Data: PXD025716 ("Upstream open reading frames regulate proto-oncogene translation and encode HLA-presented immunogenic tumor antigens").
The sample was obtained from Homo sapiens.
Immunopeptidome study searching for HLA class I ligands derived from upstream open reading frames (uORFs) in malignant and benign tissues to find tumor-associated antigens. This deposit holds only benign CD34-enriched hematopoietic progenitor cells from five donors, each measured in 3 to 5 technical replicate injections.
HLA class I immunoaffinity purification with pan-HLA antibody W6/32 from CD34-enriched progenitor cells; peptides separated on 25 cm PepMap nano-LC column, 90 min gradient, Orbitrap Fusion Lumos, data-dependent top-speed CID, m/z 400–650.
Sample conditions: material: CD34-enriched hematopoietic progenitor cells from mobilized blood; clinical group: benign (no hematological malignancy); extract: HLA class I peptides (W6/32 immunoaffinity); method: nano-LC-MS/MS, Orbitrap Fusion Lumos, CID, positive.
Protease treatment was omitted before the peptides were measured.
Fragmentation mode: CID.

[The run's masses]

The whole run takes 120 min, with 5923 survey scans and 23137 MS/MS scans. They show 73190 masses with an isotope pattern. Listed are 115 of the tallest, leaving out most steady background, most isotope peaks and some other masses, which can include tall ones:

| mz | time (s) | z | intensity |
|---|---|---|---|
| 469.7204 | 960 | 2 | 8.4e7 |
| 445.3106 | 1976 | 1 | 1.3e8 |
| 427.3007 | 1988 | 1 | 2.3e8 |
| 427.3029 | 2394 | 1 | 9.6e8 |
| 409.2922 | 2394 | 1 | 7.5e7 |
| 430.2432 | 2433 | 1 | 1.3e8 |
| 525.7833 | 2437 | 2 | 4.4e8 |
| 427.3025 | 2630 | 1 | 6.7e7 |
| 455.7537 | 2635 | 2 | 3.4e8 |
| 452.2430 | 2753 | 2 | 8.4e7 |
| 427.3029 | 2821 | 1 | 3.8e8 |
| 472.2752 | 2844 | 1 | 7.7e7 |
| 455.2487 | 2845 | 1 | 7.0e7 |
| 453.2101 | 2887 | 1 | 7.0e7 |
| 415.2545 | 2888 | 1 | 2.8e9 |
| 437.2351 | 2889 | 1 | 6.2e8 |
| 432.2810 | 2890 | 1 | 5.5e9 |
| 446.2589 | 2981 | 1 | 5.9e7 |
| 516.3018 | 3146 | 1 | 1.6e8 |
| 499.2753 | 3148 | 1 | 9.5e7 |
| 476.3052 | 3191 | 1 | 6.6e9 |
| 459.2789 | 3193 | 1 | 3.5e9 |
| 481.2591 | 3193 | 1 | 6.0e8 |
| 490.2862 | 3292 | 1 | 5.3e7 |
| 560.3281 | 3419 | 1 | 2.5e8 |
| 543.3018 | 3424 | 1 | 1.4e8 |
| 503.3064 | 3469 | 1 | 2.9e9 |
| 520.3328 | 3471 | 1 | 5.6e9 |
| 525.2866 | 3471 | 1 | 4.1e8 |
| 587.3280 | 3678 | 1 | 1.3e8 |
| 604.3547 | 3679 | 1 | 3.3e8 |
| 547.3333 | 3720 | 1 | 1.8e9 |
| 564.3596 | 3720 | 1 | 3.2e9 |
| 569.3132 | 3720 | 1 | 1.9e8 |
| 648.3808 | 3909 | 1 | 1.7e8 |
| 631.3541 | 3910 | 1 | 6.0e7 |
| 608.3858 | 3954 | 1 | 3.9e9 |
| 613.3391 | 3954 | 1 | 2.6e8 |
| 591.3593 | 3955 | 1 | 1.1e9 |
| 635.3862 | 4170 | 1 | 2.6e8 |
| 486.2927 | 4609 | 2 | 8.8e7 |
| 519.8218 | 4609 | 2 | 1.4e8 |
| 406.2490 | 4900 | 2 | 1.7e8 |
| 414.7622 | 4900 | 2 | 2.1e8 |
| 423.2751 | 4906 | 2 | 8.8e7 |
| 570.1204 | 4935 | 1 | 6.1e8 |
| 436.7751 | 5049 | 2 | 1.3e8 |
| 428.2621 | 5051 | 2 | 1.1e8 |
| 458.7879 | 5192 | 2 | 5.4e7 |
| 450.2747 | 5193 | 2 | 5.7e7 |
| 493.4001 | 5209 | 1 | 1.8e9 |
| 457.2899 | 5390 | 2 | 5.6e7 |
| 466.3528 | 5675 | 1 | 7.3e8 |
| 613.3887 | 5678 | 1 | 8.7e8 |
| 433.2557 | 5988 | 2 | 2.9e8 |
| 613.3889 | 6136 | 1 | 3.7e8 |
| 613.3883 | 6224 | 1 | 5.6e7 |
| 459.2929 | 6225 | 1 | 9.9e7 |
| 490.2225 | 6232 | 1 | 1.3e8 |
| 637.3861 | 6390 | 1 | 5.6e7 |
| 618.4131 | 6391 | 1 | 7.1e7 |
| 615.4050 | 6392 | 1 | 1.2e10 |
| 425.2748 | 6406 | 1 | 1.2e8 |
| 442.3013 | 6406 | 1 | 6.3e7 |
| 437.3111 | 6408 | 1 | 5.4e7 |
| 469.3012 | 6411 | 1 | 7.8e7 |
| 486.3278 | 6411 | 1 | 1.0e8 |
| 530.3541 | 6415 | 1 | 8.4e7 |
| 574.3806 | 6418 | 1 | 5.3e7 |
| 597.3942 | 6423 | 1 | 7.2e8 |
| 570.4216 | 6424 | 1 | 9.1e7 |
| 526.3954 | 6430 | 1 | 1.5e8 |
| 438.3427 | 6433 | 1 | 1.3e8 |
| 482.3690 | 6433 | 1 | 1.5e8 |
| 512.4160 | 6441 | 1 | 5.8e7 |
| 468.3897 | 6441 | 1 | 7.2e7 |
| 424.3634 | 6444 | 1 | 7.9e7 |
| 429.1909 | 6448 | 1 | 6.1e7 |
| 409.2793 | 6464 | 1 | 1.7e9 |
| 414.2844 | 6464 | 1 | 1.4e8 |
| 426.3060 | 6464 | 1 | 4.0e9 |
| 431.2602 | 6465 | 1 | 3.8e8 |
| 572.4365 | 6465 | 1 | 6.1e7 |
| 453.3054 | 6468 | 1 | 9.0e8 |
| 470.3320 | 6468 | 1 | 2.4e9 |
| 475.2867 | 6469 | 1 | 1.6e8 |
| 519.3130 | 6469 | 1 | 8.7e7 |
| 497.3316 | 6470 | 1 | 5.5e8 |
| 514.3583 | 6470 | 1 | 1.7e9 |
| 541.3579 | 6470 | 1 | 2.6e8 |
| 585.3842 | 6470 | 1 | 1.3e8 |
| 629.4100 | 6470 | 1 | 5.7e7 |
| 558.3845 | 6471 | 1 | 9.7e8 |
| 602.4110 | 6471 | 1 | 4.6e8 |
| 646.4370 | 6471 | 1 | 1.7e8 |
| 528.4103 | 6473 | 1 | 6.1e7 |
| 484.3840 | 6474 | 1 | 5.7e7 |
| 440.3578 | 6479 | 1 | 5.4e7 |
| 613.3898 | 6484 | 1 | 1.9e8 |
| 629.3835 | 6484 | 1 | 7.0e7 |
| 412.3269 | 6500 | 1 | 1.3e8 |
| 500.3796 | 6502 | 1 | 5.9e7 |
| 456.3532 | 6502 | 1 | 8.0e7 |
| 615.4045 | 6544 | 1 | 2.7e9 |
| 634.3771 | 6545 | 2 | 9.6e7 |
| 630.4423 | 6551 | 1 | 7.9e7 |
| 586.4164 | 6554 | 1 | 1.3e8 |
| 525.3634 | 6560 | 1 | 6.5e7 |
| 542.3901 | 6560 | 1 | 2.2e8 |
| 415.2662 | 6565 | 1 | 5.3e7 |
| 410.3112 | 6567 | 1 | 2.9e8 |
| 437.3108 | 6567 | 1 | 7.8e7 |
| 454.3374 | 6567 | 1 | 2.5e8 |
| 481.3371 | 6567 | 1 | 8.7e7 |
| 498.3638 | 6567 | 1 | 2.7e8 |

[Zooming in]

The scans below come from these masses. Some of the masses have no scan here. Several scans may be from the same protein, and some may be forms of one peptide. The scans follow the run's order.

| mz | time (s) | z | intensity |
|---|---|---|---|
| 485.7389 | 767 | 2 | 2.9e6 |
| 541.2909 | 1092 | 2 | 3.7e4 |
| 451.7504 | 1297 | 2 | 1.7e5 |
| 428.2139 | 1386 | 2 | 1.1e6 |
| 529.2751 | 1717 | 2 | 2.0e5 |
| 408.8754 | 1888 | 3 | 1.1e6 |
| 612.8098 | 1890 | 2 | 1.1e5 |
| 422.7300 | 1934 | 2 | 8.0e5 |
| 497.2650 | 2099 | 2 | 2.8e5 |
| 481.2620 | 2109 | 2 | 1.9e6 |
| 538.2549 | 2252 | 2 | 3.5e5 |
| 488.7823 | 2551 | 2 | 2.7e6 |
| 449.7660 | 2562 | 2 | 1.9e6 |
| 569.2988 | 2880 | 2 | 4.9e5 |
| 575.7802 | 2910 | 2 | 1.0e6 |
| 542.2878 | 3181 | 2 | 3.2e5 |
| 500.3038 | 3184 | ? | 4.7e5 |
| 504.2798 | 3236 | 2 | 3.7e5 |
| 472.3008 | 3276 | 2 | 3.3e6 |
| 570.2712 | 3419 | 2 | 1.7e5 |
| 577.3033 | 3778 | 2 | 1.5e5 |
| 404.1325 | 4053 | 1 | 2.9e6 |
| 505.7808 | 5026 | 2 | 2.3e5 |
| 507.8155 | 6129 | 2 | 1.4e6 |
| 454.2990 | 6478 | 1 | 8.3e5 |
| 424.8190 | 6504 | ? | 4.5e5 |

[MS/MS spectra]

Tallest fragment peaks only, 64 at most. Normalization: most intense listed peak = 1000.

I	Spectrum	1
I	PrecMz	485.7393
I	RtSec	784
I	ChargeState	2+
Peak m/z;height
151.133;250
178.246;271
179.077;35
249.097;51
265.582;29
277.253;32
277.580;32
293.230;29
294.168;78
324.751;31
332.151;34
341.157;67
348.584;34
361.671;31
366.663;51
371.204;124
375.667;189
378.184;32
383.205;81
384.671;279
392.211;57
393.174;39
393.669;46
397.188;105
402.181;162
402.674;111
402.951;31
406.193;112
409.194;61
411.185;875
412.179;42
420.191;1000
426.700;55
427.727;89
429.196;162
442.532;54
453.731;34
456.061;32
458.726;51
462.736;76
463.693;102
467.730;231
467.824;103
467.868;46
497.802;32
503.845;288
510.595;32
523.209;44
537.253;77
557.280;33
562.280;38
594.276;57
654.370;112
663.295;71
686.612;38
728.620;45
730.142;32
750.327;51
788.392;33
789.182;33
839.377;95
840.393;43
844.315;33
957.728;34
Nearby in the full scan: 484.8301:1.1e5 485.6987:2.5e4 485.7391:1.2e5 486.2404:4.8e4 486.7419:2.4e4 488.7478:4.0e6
Fragment matches: b2 at 294.168, b6-H2O²⁺ at 332.151, b6²⁺ at 341.157, b7-H2O²⁺ at 375.667, b7²⁺ at 384.671, b3 at 409.194, b8-H2O²⁺ at 411.185, b8²⁺ at 420.191, b4 at 537.253, y6 at 562.280, b5 at 594.276, b6-H2O at 663.295, b7-H2O at 750.327, b8 at 839.377
Interpretation: HRDQGSSAL (99%)
Source protein: DNA-binding protein Ikaros (IKZF1, Q13422)

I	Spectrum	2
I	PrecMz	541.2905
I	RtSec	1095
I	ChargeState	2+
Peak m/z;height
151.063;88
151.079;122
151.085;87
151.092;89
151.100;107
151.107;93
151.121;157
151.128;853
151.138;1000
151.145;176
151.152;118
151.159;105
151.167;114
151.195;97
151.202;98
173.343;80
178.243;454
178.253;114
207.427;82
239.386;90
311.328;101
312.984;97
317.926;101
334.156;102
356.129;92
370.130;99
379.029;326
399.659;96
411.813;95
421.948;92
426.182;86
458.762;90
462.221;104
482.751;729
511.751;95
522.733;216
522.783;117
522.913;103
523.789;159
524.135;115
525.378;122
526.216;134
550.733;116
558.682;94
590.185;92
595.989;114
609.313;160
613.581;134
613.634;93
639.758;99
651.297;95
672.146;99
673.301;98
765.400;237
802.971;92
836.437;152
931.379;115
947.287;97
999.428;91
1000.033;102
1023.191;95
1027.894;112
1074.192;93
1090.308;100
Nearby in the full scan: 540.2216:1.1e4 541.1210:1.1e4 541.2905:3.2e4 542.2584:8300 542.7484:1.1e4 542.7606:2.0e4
Fragment matches: no ion series assigned
Interpretation: unidentified

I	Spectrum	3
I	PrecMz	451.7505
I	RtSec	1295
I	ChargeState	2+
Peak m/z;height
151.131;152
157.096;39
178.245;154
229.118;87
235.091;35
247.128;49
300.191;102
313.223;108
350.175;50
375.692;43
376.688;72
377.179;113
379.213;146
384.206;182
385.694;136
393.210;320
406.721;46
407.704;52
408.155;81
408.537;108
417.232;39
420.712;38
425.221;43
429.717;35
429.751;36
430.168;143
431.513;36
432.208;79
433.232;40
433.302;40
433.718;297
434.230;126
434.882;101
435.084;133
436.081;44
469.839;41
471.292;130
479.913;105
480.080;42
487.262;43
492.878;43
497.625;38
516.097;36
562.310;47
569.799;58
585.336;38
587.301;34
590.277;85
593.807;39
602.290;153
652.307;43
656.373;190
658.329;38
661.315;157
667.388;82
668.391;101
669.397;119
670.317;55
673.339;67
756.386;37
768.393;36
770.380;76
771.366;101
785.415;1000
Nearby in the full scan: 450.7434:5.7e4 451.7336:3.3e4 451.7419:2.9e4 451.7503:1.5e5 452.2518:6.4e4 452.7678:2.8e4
Fragment matches: y2-H2O at 229.118, y2 at 247.128, b3 at 313.223, b8-H2O²⁺ at 384.206, b8²⁺ at 393.210, y4 at 432.208, b5 at 471.292, b6 at 585.336, y6 at 590.277, b7 at 656.373, y7 at 661.315, y8-H2O at 756.386, b8-NH3 at 768.393, b8 at 785.415
Interpretation: KIAGTNAEV (99%)
Source protein: Glutamine synthetase (GLUL, P15104)

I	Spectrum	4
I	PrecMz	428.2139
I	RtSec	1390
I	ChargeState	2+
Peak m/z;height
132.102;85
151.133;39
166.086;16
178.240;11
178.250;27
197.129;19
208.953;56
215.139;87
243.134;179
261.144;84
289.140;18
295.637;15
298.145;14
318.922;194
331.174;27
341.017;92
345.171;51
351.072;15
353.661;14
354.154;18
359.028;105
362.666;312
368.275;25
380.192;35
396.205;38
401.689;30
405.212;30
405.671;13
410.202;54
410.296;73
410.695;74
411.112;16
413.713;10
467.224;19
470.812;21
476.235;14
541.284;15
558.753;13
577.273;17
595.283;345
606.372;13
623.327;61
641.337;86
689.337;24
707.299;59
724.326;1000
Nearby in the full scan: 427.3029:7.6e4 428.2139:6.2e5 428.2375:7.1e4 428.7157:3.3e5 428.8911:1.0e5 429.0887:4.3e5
Fragment matches: y1 at 132.102, y2-H2O at 243.134, y2 at 261.144, b5-H2O²⁺ at 289.140, b5²⁺ at 298.145, b6-H2O²⁺ at 353.661, b6-NH3²⁺ at 354.154, b6²⁺ at 362.666, b3 at 380.192, b4 at 467.224, y4 at 476.235, b5-H2O at 577.273, b5 at 595.283, b6-NH3 at 707.299, b6 at 724.326
Interpretation: HLESQEL (60%); alternatively something else (40%)

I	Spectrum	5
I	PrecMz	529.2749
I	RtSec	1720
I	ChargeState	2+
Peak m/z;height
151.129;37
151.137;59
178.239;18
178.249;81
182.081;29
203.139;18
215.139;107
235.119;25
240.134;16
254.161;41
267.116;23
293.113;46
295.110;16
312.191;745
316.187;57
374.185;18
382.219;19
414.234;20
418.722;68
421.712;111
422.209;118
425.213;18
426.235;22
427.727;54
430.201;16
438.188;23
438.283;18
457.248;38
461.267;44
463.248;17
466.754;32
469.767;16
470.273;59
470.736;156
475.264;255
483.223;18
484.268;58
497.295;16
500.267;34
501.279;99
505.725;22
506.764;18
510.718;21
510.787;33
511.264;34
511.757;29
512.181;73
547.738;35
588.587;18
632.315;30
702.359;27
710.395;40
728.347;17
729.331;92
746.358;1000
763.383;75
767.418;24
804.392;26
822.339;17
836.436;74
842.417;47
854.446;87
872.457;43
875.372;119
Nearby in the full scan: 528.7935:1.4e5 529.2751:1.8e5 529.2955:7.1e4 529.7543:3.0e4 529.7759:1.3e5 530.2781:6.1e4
Fragment matches: y2 at 215.139, b2 at 254.161, y3 at 312.191, b3 at 382.219, b7²⁺ at 422.209, y4 at 426.235, b8²⁺ at 470.736, b5 at 632.315, b6-H2O at 728.347, b6-NH3 at 729.331, b6 at 746.358, y7 at 804.392
Interpretation: RPQYSNPPV (99%)
Source protein: Y-box-binding protein 1 (YBX1, P67809)
Likely co-fragmented peptide: PRIASNAGSIA [z=2] - y2 at 203.139, b4 at 438.283, b7 at 710.395, b8 at 767.418, b9 at 854.446

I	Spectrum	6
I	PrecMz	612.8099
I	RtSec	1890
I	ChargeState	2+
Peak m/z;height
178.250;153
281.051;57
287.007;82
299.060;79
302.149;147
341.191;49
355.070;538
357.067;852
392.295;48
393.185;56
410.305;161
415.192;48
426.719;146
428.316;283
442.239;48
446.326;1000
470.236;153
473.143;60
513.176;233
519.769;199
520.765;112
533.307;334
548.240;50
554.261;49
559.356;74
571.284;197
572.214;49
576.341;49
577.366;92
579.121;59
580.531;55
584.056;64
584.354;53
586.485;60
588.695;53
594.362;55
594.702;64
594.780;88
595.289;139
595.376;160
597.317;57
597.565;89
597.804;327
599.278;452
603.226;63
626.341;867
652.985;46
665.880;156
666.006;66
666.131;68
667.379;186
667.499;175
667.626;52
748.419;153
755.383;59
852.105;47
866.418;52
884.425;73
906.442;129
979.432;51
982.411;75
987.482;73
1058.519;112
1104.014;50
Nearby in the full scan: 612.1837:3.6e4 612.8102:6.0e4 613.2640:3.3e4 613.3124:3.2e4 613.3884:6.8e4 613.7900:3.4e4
Fragment matches: y2 at 302.149, b3 at 341.191, internal REE at 415.192, b7²⁺ at 426.719, a4 at 442.239, b4 at 470.236, y8²⁺ at 520.765, a5 at 571.284, b5 at 599.278, y5 at 626.341, y6 at 755.383, y7-H2O at 866.418, y7 at 884.425, b8-NH3 at 906.442
Interpretation: SPREEPRAPW (99%)
Source protein: HLA class I histocompatibility antigen, B alpha chain (HLA-B, P01889) (or a close relative)

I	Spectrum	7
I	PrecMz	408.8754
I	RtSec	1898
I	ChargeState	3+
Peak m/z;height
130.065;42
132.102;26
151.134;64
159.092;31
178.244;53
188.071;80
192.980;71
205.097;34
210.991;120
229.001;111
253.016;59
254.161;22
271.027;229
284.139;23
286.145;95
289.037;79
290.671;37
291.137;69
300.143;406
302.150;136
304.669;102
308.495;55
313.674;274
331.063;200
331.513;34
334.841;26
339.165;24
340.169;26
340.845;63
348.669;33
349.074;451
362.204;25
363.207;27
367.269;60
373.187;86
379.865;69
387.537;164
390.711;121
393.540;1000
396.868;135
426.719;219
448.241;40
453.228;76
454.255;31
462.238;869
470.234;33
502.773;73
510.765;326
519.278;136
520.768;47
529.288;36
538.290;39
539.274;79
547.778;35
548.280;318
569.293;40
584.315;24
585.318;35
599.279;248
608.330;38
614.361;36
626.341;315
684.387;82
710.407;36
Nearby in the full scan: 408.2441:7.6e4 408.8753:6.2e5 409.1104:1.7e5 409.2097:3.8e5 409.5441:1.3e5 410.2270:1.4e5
The same neutral mass as scan 6, at another charge and at about the same time. Recurring here: scan 6's b4, b5, b7²⁺, y2, y5 and y8²⁺.
Fragment matches: immonium W at 159.092, y1 at 205.097, internal PR at 254.161, y2-H2O at 284.139, b5-H2O²⁺ at 291.137, b5²⁺ at 300.143, y2 at 302.150, y5²⁺ at 313.674, b6²⁺ at 348.669, y3 at 373.187, y9³⁺ at 379.865, b7²⁺ at 426.719, b8-H2O²⁺ at 453.228, b8²⁺ at 462.238, b4 at 470.234, b9²⁺ at 510.765, y8²⁺ at 520.768, y4 at 529.288, y9²⁺ at 569.293, b5 at 599.279, y5 at 626.341
Interpretation: SPREEPRAPW (99%)
Source protein: HLA class I histocompatibility antigen, B alpha chain (HLA-B, P01889) (or a close relative)

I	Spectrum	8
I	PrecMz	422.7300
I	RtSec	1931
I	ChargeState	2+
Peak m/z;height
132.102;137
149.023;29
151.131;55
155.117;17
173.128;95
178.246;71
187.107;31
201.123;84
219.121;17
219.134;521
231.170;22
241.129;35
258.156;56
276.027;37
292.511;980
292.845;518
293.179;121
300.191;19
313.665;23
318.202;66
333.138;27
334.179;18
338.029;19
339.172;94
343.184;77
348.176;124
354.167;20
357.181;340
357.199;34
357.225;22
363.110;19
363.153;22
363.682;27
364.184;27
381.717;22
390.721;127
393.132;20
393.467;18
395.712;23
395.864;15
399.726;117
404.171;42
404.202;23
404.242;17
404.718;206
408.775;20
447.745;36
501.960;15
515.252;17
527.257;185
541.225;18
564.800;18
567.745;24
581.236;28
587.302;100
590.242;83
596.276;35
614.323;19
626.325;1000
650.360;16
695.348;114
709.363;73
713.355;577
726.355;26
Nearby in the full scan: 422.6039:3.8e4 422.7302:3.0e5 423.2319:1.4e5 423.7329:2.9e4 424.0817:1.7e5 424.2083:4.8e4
Fragment matches: y1 at 132.102, internal VS at 187.107, y2-H2O at 201.123, y2 at 219.134, b2-NH3 at 241.129, b2 at 258.156, y3-H2O at 300.191, b6²⁺ at 313.665, y3 at 318.202, b7-H2O²⁺ at 348.176, b7²⁺ at 357.181, b5 at 527.257, y6 at 587.302, b6 at 626.325, b7-H2O at 695.348, b7 at 713.355
Interpretation: TRGPDVSL (98%)
Source protein: E3 ubiquitin-protein ligase NEURL1B (NEURL1B, A8MQ27)

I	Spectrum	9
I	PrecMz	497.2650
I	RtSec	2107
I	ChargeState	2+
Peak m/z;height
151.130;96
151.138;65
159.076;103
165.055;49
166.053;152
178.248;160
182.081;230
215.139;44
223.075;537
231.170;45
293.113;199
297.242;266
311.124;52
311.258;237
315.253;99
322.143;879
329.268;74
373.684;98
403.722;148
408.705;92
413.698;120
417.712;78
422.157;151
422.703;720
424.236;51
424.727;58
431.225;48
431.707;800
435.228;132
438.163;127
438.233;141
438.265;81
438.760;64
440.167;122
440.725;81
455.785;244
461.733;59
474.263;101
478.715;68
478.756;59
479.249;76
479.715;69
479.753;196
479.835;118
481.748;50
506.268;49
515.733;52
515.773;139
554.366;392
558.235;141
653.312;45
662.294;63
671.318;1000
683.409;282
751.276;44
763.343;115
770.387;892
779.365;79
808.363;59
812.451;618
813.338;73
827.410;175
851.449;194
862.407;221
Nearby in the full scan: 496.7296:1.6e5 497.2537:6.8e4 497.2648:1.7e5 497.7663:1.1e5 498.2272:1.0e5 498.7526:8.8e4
Fragment matches: y1 at 182.081, y2-H2O at 293.113, y2 at 311.124, y7-NH3²⁺ at 417.712, y3-H2O at 422.157, y3 at 440.167, b6 at 554.366, b7 at 683.409, b8 at 812.451, y7 at 851.449
Interpretation: AAAKVLEEY (99%)
Source protein: Serine palmitoyltransferase 2 (SPTLC2, O15270)

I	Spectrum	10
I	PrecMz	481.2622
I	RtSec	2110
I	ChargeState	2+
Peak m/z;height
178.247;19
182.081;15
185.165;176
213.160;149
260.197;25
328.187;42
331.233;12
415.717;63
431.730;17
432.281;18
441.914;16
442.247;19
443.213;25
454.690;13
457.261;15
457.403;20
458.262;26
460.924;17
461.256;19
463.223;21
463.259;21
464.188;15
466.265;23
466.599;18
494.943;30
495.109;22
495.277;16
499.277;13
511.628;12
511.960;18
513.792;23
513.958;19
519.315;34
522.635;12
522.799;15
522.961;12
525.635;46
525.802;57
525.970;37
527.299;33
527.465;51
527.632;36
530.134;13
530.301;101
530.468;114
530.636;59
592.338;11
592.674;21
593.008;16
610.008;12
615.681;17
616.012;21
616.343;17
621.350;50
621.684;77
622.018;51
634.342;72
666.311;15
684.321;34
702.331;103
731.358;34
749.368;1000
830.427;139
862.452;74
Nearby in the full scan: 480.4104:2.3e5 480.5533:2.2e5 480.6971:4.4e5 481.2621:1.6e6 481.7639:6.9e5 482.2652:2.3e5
Fragment matches: a2 at 185.165, b2 at 213.160, y2 at 260.197, b3 at 328.187, y3 at 331.233, b8²⁺ at 415.717, y8²⁺ at 431.730, y4 at 432.281, b4 at 443.213, y5 at 519.315, y6 at 634.342, b7-H2O at 684.321, b7 at 702.331, y7-H2O at 731.358, y7 at 749.368, b8 at 830.427, y8 at 862.452
Interpretation: VLDDSTAKL (99%)
Source protein: Protein Daple (CCDC88C, Q9P219)

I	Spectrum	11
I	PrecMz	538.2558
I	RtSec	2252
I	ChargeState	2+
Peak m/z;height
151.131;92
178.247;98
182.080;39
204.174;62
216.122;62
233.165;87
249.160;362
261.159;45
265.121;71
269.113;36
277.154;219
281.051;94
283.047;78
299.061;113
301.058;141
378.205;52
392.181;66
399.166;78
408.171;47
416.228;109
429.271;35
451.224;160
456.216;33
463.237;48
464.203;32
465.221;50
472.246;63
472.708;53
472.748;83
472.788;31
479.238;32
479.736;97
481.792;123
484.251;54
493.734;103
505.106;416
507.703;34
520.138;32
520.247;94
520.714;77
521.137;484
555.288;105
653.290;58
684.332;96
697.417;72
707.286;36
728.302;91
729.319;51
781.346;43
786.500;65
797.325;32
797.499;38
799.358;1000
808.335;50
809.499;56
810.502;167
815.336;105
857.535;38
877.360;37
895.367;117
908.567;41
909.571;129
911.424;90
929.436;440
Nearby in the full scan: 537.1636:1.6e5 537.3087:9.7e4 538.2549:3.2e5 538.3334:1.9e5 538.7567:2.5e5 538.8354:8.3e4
Fragment matches: a2 at 249.160, b2 at 277.154, b3 at 392.181, b8-H2O²⁺ at 456.216, b8²⁺ at 465.221, y5 at 484.251, b9²⁺ at 493.734, y6 at 555.288, y7 at 684.332, b6 at 729.319, y8-H2O at 781.346, y8 at 799.358, b8-H2O at 911.424, b8 at 929.436
Interpretation: YLDEAHSIGA (70%); alternatively YIDEAHSIGA (30%)
The sequence fits with Ile and with Leu.
Source protein: Serine palmitoyltransferase 2 (SPTLC2, O15270) (or a close relative)

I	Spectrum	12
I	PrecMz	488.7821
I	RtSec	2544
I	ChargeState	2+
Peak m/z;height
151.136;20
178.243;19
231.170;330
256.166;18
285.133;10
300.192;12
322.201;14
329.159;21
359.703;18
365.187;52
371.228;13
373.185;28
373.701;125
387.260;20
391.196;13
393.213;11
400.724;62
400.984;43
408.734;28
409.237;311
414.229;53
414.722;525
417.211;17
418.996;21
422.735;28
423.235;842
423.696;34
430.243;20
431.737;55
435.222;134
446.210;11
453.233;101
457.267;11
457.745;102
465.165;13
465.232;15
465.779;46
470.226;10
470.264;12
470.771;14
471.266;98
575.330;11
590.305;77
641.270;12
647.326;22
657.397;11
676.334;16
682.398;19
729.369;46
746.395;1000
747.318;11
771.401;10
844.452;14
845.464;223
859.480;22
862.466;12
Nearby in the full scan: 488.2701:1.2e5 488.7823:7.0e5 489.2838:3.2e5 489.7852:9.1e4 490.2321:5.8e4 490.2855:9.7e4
Fragment matches: y2 at 231.170, internal VGV at 256.166, b7-NH3²⁺ at 365.187, b7²⁺ at 373.701, y4 at 387.260, b8-H2O²⁺ at 414.229, b8-NH3²⁺ at 414.722, b8²⁺ at 423.235, b5 at 590.305, b6 at 647.326, y7 at 657.397, b7-NH3 at 729.369, b7 at 746.395, b8 at 845.464
Interpretation: YRGNVGVVL (99%)
Source protein: Deoxyuridine 5'-triphosphate nucleotidohydrolase, mitochondrial (DUT, P33316)

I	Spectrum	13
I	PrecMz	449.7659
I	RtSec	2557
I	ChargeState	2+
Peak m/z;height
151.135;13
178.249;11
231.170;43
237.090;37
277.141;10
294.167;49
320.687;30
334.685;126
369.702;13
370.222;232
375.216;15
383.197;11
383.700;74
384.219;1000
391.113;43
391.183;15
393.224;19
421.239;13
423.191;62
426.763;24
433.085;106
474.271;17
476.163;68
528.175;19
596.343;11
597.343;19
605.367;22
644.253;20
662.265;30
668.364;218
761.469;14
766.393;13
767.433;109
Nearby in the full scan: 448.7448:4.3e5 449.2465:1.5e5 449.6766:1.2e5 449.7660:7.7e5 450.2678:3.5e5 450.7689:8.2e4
Fragment matches: y2 at 231.170, b2-NH3 at 277.141, b2 at 294.167, b6²⁺ at 334.685, b7-H2O²⁺ at 375.216, b7²⁺ at 384.219, y6 at 605.367, b6 at 668.364, y7 at 761.469, b7 at 767.433
Interpretation: HRFGGLVL (98%)
Source protein: 18S rRNA aminocarboxypropyltransferase (TSR3, Q9UJK0)

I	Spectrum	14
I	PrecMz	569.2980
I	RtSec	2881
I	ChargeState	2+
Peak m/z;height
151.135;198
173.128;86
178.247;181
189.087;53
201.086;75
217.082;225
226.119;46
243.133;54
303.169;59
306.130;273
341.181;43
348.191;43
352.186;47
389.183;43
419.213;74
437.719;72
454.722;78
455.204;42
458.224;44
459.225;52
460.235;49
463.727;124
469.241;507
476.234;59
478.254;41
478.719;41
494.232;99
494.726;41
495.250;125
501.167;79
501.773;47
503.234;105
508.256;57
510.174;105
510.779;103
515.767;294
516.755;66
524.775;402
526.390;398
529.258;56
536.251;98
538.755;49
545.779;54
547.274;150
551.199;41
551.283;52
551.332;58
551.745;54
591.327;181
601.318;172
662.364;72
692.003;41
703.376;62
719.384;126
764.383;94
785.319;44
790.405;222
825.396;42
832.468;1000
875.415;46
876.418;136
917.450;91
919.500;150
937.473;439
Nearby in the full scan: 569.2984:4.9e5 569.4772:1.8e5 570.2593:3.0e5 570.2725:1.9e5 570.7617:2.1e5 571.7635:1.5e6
Fragment matches: a2 at 173.128, internal SE-CO at 189.087, y2-H2O at 201.086, internal SE at 217.082, y3 at 306.130, b3 at 348.191, y4 at 419.213, y5-H2O at 458.224, y9-H2O²⁺ at 460.235, y9²⁺ at 469.241, y5 at 476.234, b10-H2O²⁺ at 515.767, b10²⁺ at 524.775, y6-H2O at 529.258, y6 at 547.274, b5 at 591.327, b6 at 662.364, y7 at 703.376, b7 at 719.384, y8 at 790.405, b8 at 832.468, b9 at 919.500, y9 at 937.473
Interpretation: SLFSRAGISEA (99%)
Source protein: Actin nucleation-promoting factor WAS (WAS, P42768)

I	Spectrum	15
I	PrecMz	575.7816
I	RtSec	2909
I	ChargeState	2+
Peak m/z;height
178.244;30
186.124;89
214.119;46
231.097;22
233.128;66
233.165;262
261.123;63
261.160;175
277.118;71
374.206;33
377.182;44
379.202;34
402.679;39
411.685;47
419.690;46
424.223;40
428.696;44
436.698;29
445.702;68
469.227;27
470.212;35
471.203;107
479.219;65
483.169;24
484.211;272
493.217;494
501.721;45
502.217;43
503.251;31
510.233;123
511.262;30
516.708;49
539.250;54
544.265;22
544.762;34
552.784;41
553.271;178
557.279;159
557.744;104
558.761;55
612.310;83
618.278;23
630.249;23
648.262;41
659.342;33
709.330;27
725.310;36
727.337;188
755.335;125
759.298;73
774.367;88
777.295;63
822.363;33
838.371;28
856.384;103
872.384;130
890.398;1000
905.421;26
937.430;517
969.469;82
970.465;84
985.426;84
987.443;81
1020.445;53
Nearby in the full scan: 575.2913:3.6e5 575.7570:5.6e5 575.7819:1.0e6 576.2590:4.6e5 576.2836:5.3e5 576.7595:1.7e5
Fragment matches: a2 at 233.165, b2 at 261.160, y3 at 374.206, b3 at 424.223, y7-H2O²⁺ at 436.698, y7²⁺ at 445.702, b8-NH3²⁺ at 501.721, b8²⁺ at 510.233, y4 at 511.262, b4 at 539.250, y5 at 612.310, y6-H2O at 709.330, y6 at 727.337, y7-H2O at 872.384, y7 at 890.398, b7 at 905.421
Interpretation: FLYDTHQNL (99%)
Source protein: 1-phosphatidylinositol 4,5-bisphosphate phosphodiesterase gamma-2 (PLCG2, P16885)
Likely co-fragmented peptide: YPLEDHTEF [z=2] - b2 at 261.123, b4 at 503.251, b5 at 618.278, y5 at 648.262, b6 at 755.335, b7 at 856.384, b8 at 985.426, y8 at 987.443

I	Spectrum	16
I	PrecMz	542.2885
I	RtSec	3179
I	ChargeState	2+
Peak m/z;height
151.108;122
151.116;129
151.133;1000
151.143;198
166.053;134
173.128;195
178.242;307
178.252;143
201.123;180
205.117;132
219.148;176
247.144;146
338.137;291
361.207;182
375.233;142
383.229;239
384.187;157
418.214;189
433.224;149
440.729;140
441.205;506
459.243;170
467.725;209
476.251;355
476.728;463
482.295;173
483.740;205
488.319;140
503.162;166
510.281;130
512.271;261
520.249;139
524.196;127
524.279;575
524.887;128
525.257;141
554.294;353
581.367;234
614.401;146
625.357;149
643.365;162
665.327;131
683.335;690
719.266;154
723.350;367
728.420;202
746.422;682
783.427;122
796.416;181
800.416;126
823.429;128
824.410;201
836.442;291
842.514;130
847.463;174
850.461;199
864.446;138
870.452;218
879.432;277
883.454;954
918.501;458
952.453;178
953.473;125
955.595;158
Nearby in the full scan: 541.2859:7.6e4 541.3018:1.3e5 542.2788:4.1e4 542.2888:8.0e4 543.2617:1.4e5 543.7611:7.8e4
Fragment matches: a2 at 173.128, b2 at 201.123, b4-H2O at 383.229, y3 at 384.187, y8-H2O²⁺ at 433.224, y4 at 441.205, b9²⁺ at 483.740, b5-H2O at 512.271, y5 at 554.294, b6-H2O at 625.357, b6 at 643.365, y6-H2O at 665.327, y6 at 683.335, y7 at 796.416, y8 at 883.454
Interpretation: SLSIEIGHEV (99%)
Source protein: BET1 homolog (BET1, O15155)

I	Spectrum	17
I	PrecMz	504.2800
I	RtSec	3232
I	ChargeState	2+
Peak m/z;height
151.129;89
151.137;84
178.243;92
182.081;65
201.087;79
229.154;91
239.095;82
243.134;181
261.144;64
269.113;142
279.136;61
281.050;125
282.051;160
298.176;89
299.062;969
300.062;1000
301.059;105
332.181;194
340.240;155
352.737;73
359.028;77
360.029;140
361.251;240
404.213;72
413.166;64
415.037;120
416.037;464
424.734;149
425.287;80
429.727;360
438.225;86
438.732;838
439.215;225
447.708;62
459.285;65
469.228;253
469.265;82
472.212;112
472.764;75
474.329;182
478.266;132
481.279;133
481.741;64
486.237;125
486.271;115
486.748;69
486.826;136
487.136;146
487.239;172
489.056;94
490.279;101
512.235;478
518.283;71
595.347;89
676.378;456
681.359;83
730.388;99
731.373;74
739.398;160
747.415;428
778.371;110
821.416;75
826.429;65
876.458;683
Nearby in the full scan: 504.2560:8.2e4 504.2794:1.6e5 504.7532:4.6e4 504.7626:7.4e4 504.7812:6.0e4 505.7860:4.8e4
Fragment matches: y2-H2O at 243.134, y2 at 261.144, y3 at 332.181, b8-H2O²⁺ at 429.727, b8²⁺ at 438.732, b4 at 490.279, y5 at 518.283, b6 at 676.378, b7-NH3 at 730.388, b7 at 747.415, b8 at 876.458
Interpretation: SRVFSVAEL (99%)
Source protein: Trafficking protein particle complex subunit 5 (TRAPPC5, Q8IUR0)

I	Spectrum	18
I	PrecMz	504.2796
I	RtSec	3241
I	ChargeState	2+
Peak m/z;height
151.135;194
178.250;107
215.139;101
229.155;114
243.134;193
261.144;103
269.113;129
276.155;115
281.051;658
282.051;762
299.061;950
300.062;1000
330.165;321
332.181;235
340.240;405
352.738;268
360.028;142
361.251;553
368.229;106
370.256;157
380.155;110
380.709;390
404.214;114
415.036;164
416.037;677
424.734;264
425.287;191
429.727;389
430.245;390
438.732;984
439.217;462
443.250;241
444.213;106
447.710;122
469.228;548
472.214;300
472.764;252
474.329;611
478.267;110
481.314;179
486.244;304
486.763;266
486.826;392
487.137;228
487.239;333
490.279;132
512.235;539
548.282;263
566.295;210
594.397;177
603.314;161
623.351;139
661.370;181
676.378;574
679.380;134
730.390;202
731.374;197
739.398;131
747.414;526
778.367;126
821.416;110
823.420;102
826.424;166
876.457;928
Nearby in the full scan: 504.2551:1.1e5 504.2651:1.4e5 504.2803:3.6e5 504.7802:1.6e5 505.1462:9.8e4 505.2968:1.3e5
Same precursor as scan 17 and at about the same time. The peaks in common include scan 17's b4, b6, b7, b8, b8²⁺, y2 and y3.
Fragment matches: y2-H2O at 243.134, y2 at 261.144, y3 at 332.181, b8-H2O²⁺ at 429.727, b8²⁺ at 438.732, b4 at 490.279, b6 at 676.378, b7-NH3 at 730.390, b7 at 747.414, b8 at 876.457
Interpretation: SRVFSVAEL (98%)
Source protein: Trafficking protein particle complex subunit 5 (TRAPPC5, Q8IUR0)

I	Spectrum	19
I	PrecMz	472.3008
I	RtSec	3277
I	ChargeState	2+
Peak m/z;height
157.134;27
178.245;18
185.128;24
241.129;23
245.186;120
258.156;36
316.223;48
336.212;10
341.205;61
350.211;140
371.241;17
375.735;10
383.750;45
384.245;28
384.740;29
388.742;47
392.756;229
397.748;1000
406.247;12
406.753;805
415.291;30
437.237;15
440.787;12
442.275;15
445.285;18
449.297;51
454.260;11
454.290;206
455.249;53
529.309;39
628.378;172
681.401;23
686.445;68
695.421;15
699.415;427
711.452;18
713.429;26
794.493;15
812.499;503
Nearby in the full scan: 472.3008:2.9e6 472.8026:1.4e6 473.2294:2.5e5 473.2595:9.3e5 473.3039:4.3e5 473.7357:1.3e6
Fragment matches: internal AL-CO at 157.134, internal AL at 185.128, b2-NH3 at 241.129, y2 at 245.186, b2 at 258.156, y3 at 316.223, b7-H2O²⁺ at 341.205, b7²⁺ at 350.211, b3 at 371.241, b8-H2O²⁺ at 397.748, b8²⁺ at 406.753, y4 at 415.291, b5 at 529.309, b6 at 628.378, b7-H2O at 681.401, y7 at 686.445, b7 at 699.415, b8-H2O at 794.493, b8 at 812.499
Interpretation: TRLGTVALL (99%)
Source protein: Required for excision 1-B domain-containing protein (REX1BD, Q96EN9)

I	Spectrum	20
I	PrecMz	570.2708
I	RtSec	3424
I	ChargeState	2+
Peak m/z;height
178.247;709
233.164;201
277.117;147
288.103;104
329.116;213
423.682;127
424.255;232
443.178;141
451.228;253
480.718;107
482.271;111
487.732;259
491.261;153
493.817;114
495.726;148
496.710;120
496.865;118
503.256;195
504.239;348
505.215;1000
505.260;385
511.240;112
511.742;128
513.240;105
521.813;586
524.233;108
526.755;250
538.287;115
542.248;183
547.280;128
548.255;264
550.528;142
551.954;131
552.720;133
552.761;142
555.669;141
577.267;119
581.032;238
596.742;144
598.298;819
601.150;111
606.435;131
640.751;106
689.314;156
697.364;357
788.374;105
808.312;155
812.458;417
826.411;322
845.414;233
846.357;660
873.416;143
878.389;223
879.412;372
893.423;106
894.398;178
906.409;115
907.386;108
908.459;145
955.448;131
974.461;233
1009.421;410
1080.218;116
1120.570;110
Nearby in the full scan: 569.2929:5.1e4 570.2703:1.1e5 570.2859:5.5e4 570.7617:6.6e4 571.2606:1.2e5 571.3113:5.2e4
Fragment matches: y2-H2O at 277.117, b4 at 443.178, y3 at 451.228, b8²⁺ at 487.732, b5-H2O at 524.233, y8²⁺ at 526.755, b5 at 542.248, y4 at 598.298, b6 at 689.314, y5 at 697.364, y6 at 826.411, b7 at 845.414, y7 at 955.448, b8 at 974.461
Interpretation: SPEEVFREF (99%)
Source protein: DnaJ homolog subfamily B member 2 (DNAJB2, P25686)

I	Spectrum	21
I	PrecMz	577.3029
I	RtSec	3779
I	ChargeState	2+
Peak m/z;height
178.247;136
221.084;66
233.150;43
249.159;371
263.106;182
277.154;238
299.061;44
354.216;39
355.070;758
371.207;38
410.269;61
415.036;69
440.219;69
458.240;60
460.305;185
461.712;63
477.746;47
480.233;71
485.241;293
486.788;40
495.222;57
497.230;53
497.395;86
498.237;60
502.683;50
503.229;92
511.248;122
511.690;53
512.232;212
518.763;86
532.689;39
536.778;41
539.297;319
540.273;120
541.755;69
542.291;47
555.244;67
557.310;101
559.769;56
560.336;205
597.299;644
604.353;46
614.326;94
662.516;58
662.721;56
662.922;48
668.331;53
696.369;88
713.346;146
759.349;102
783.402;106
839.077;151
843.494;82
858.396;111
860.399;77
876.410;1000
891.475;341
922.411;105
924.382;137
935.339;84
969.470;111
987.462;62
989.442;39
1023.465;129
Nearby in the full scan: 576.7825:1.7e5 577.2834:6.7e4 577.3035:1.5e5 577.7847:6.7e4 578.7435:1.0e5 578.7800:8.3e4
Fragment matches: y3 at 354.216, b3 at 371.207, b4 at 458.240, y9²⁺ at 485.241, b10²⁺ at 518.763, b5-H2O at 539.297, y5 at 540.273, b5 at 557.310, y6 at 597.299, b6 at 614.326, y7 at 696.369, y8 at 783.402, y9 at 969.470
Interpretation: ALWSVGGEVHV (99%)
Source protein: G-protein coupled receptor 146 (GPR146, Q96CH1)

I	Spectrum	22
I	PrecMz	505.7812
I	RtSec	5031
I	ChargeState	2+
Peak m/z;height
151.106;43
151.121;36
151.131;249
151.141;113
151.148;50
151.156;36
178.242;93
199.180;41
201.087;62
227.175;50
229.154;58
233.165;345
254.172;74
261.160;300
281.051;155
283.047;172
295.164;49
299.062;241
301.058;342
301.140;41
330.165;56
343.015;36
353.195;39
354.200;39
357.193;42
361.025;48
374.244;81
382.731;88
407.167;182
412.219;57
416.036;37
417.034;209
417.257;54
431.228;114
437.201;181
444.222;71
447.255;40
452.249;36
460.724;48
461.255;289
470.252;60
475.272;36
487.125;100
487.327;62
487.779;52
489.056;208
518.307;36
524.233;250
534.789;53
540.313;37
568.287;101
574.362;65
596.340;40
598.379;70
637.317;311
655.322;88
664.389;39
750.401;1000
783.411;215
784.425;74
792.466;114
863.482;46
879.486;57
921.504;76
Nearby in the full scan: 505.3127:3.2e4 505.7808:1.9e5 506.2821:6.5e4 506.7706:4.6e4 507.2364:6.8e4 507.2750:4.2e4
Fragment matches: a2 at 233.165, b2 at 261.160, b3 at 374.244, y4 at 437.201, b5 at 574.362, y6 at 637.317, y7 at 750.401, y8 at 863.482, b8 at 921.504
Interpretation: FLISIPYSA (90%)
Source protein: Na(+)/dicarboxylate cotransporter 3 (SLC13A3, Q8WWT9)

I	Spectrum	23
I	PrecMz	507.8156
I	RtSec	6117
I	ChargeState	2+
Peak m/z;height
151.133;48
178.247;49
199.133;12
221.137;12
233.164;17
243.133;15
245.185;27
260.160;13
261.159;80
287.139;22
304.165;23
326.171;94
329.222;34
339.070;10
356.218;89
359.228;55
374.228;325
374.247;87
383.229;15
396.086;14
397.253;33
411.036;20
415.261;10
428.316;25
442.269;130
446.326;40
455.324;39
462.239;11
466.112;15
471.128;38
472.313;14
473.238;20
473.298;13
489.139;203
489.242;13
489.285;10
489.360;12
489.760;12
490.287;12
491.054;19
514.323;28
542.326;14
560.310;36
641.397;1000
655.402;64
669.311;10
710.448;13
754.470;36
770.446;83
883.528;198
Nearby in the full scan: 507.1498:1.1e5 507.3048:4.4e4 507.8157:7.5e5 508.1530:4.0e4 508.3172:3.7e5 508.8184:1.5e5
Fragment matches: a2 at 233.164, internal EL at 243.133, y2 at 245.185, b2 at 261.159, y3-H2O at 356.218, y3 at 374.228, b3 at 374.247, y4 at 473.298, b5 at 542.326, b6 at 641.397, y7 at 754.470, b7 at 770.446, b8 at 883.528
Interpretation: FLIPAVELI (99%)
Source protein: ATP-dependent RNA helicase DDX18 (DDX18, Q9NVP1)

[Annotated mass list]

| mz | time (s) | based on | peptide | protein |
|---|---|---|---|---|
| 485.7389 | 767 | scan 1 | HRDQGSSAL | IKZF1 |
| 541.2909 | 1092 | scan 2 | unassigned | - |
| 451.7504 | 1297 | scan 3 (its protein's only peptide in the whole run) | KIAGTNAEV | GLUL (rests on one peptide) |
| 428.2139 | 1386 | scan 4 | HLESQEL (uncertain) | - |
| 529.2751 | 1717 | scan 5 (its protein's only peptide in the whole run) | RPQYSNPPV | YBX1 (rests on one peptide) |
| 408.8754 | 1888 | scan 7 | SPREEPRAPW | HLA-B (or a close relative) |
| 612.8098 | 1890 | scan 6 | SPREEPRAPW | HLA-B (or a close relative) |
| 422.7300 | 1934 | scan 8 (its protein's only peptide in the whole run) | TRGPDVSL | NEURL1B (rests on one peptide) |
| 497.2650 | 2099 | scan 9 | AAAKVLEEY | SPTLC2 |
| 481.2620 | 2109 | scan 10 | VLDDSTAKL | CCDC88C |
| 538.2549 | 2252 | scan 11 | YLDEAHSIGA (I or L uncertain) | SPTLC2 (or a close relative) |
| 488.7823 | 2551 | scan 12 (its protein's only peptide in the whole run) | YRGNVGVVL | DUT (rests on one peptide) |
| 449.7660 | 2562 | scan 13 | HRFGGLVL | TSR3 |
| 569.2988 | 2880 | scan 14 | SLFSRAGISEA | WAS |
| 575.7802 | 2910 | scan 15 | FLYDTHQNL | PLCG2 |
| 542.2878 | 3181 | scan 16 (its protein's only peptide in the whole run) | SLSIEIGHEV | BET1 (rests on one peptide) |
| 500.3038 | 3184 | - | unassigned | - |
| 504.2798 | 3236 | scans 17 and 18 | SRVFSVAEL | TRAPPC5 |
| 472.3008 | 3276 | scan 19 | TRLGTVALL | REX1BD |
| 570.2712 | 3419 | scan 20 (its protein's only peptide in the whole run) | SPEEVFREF | DNAJB2 (rests on one peptide) |
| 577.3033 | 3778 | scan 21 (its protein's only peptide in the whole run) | ALWSVGGEVHV | GPR146 (rests on one peptide) |
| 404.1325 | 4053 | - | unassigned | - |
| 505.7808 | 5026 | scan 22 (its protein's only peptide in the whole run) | FLISIPYSA | SLC13A3 (rests on one peptide) |
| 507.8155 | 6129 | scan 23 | FLIPAVELI | DDX18 |
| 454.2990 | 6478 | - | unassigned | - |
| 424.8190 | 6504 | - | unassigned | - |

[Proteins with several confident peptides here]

- Scans 9 and 11: 2 peptides of Serine palmitoyltransferase 2 (SPTLC2, O15270). These scans cover residues 191-199 and 342-351 of its 562 residues. 1 of the peptides could also come from a close relative.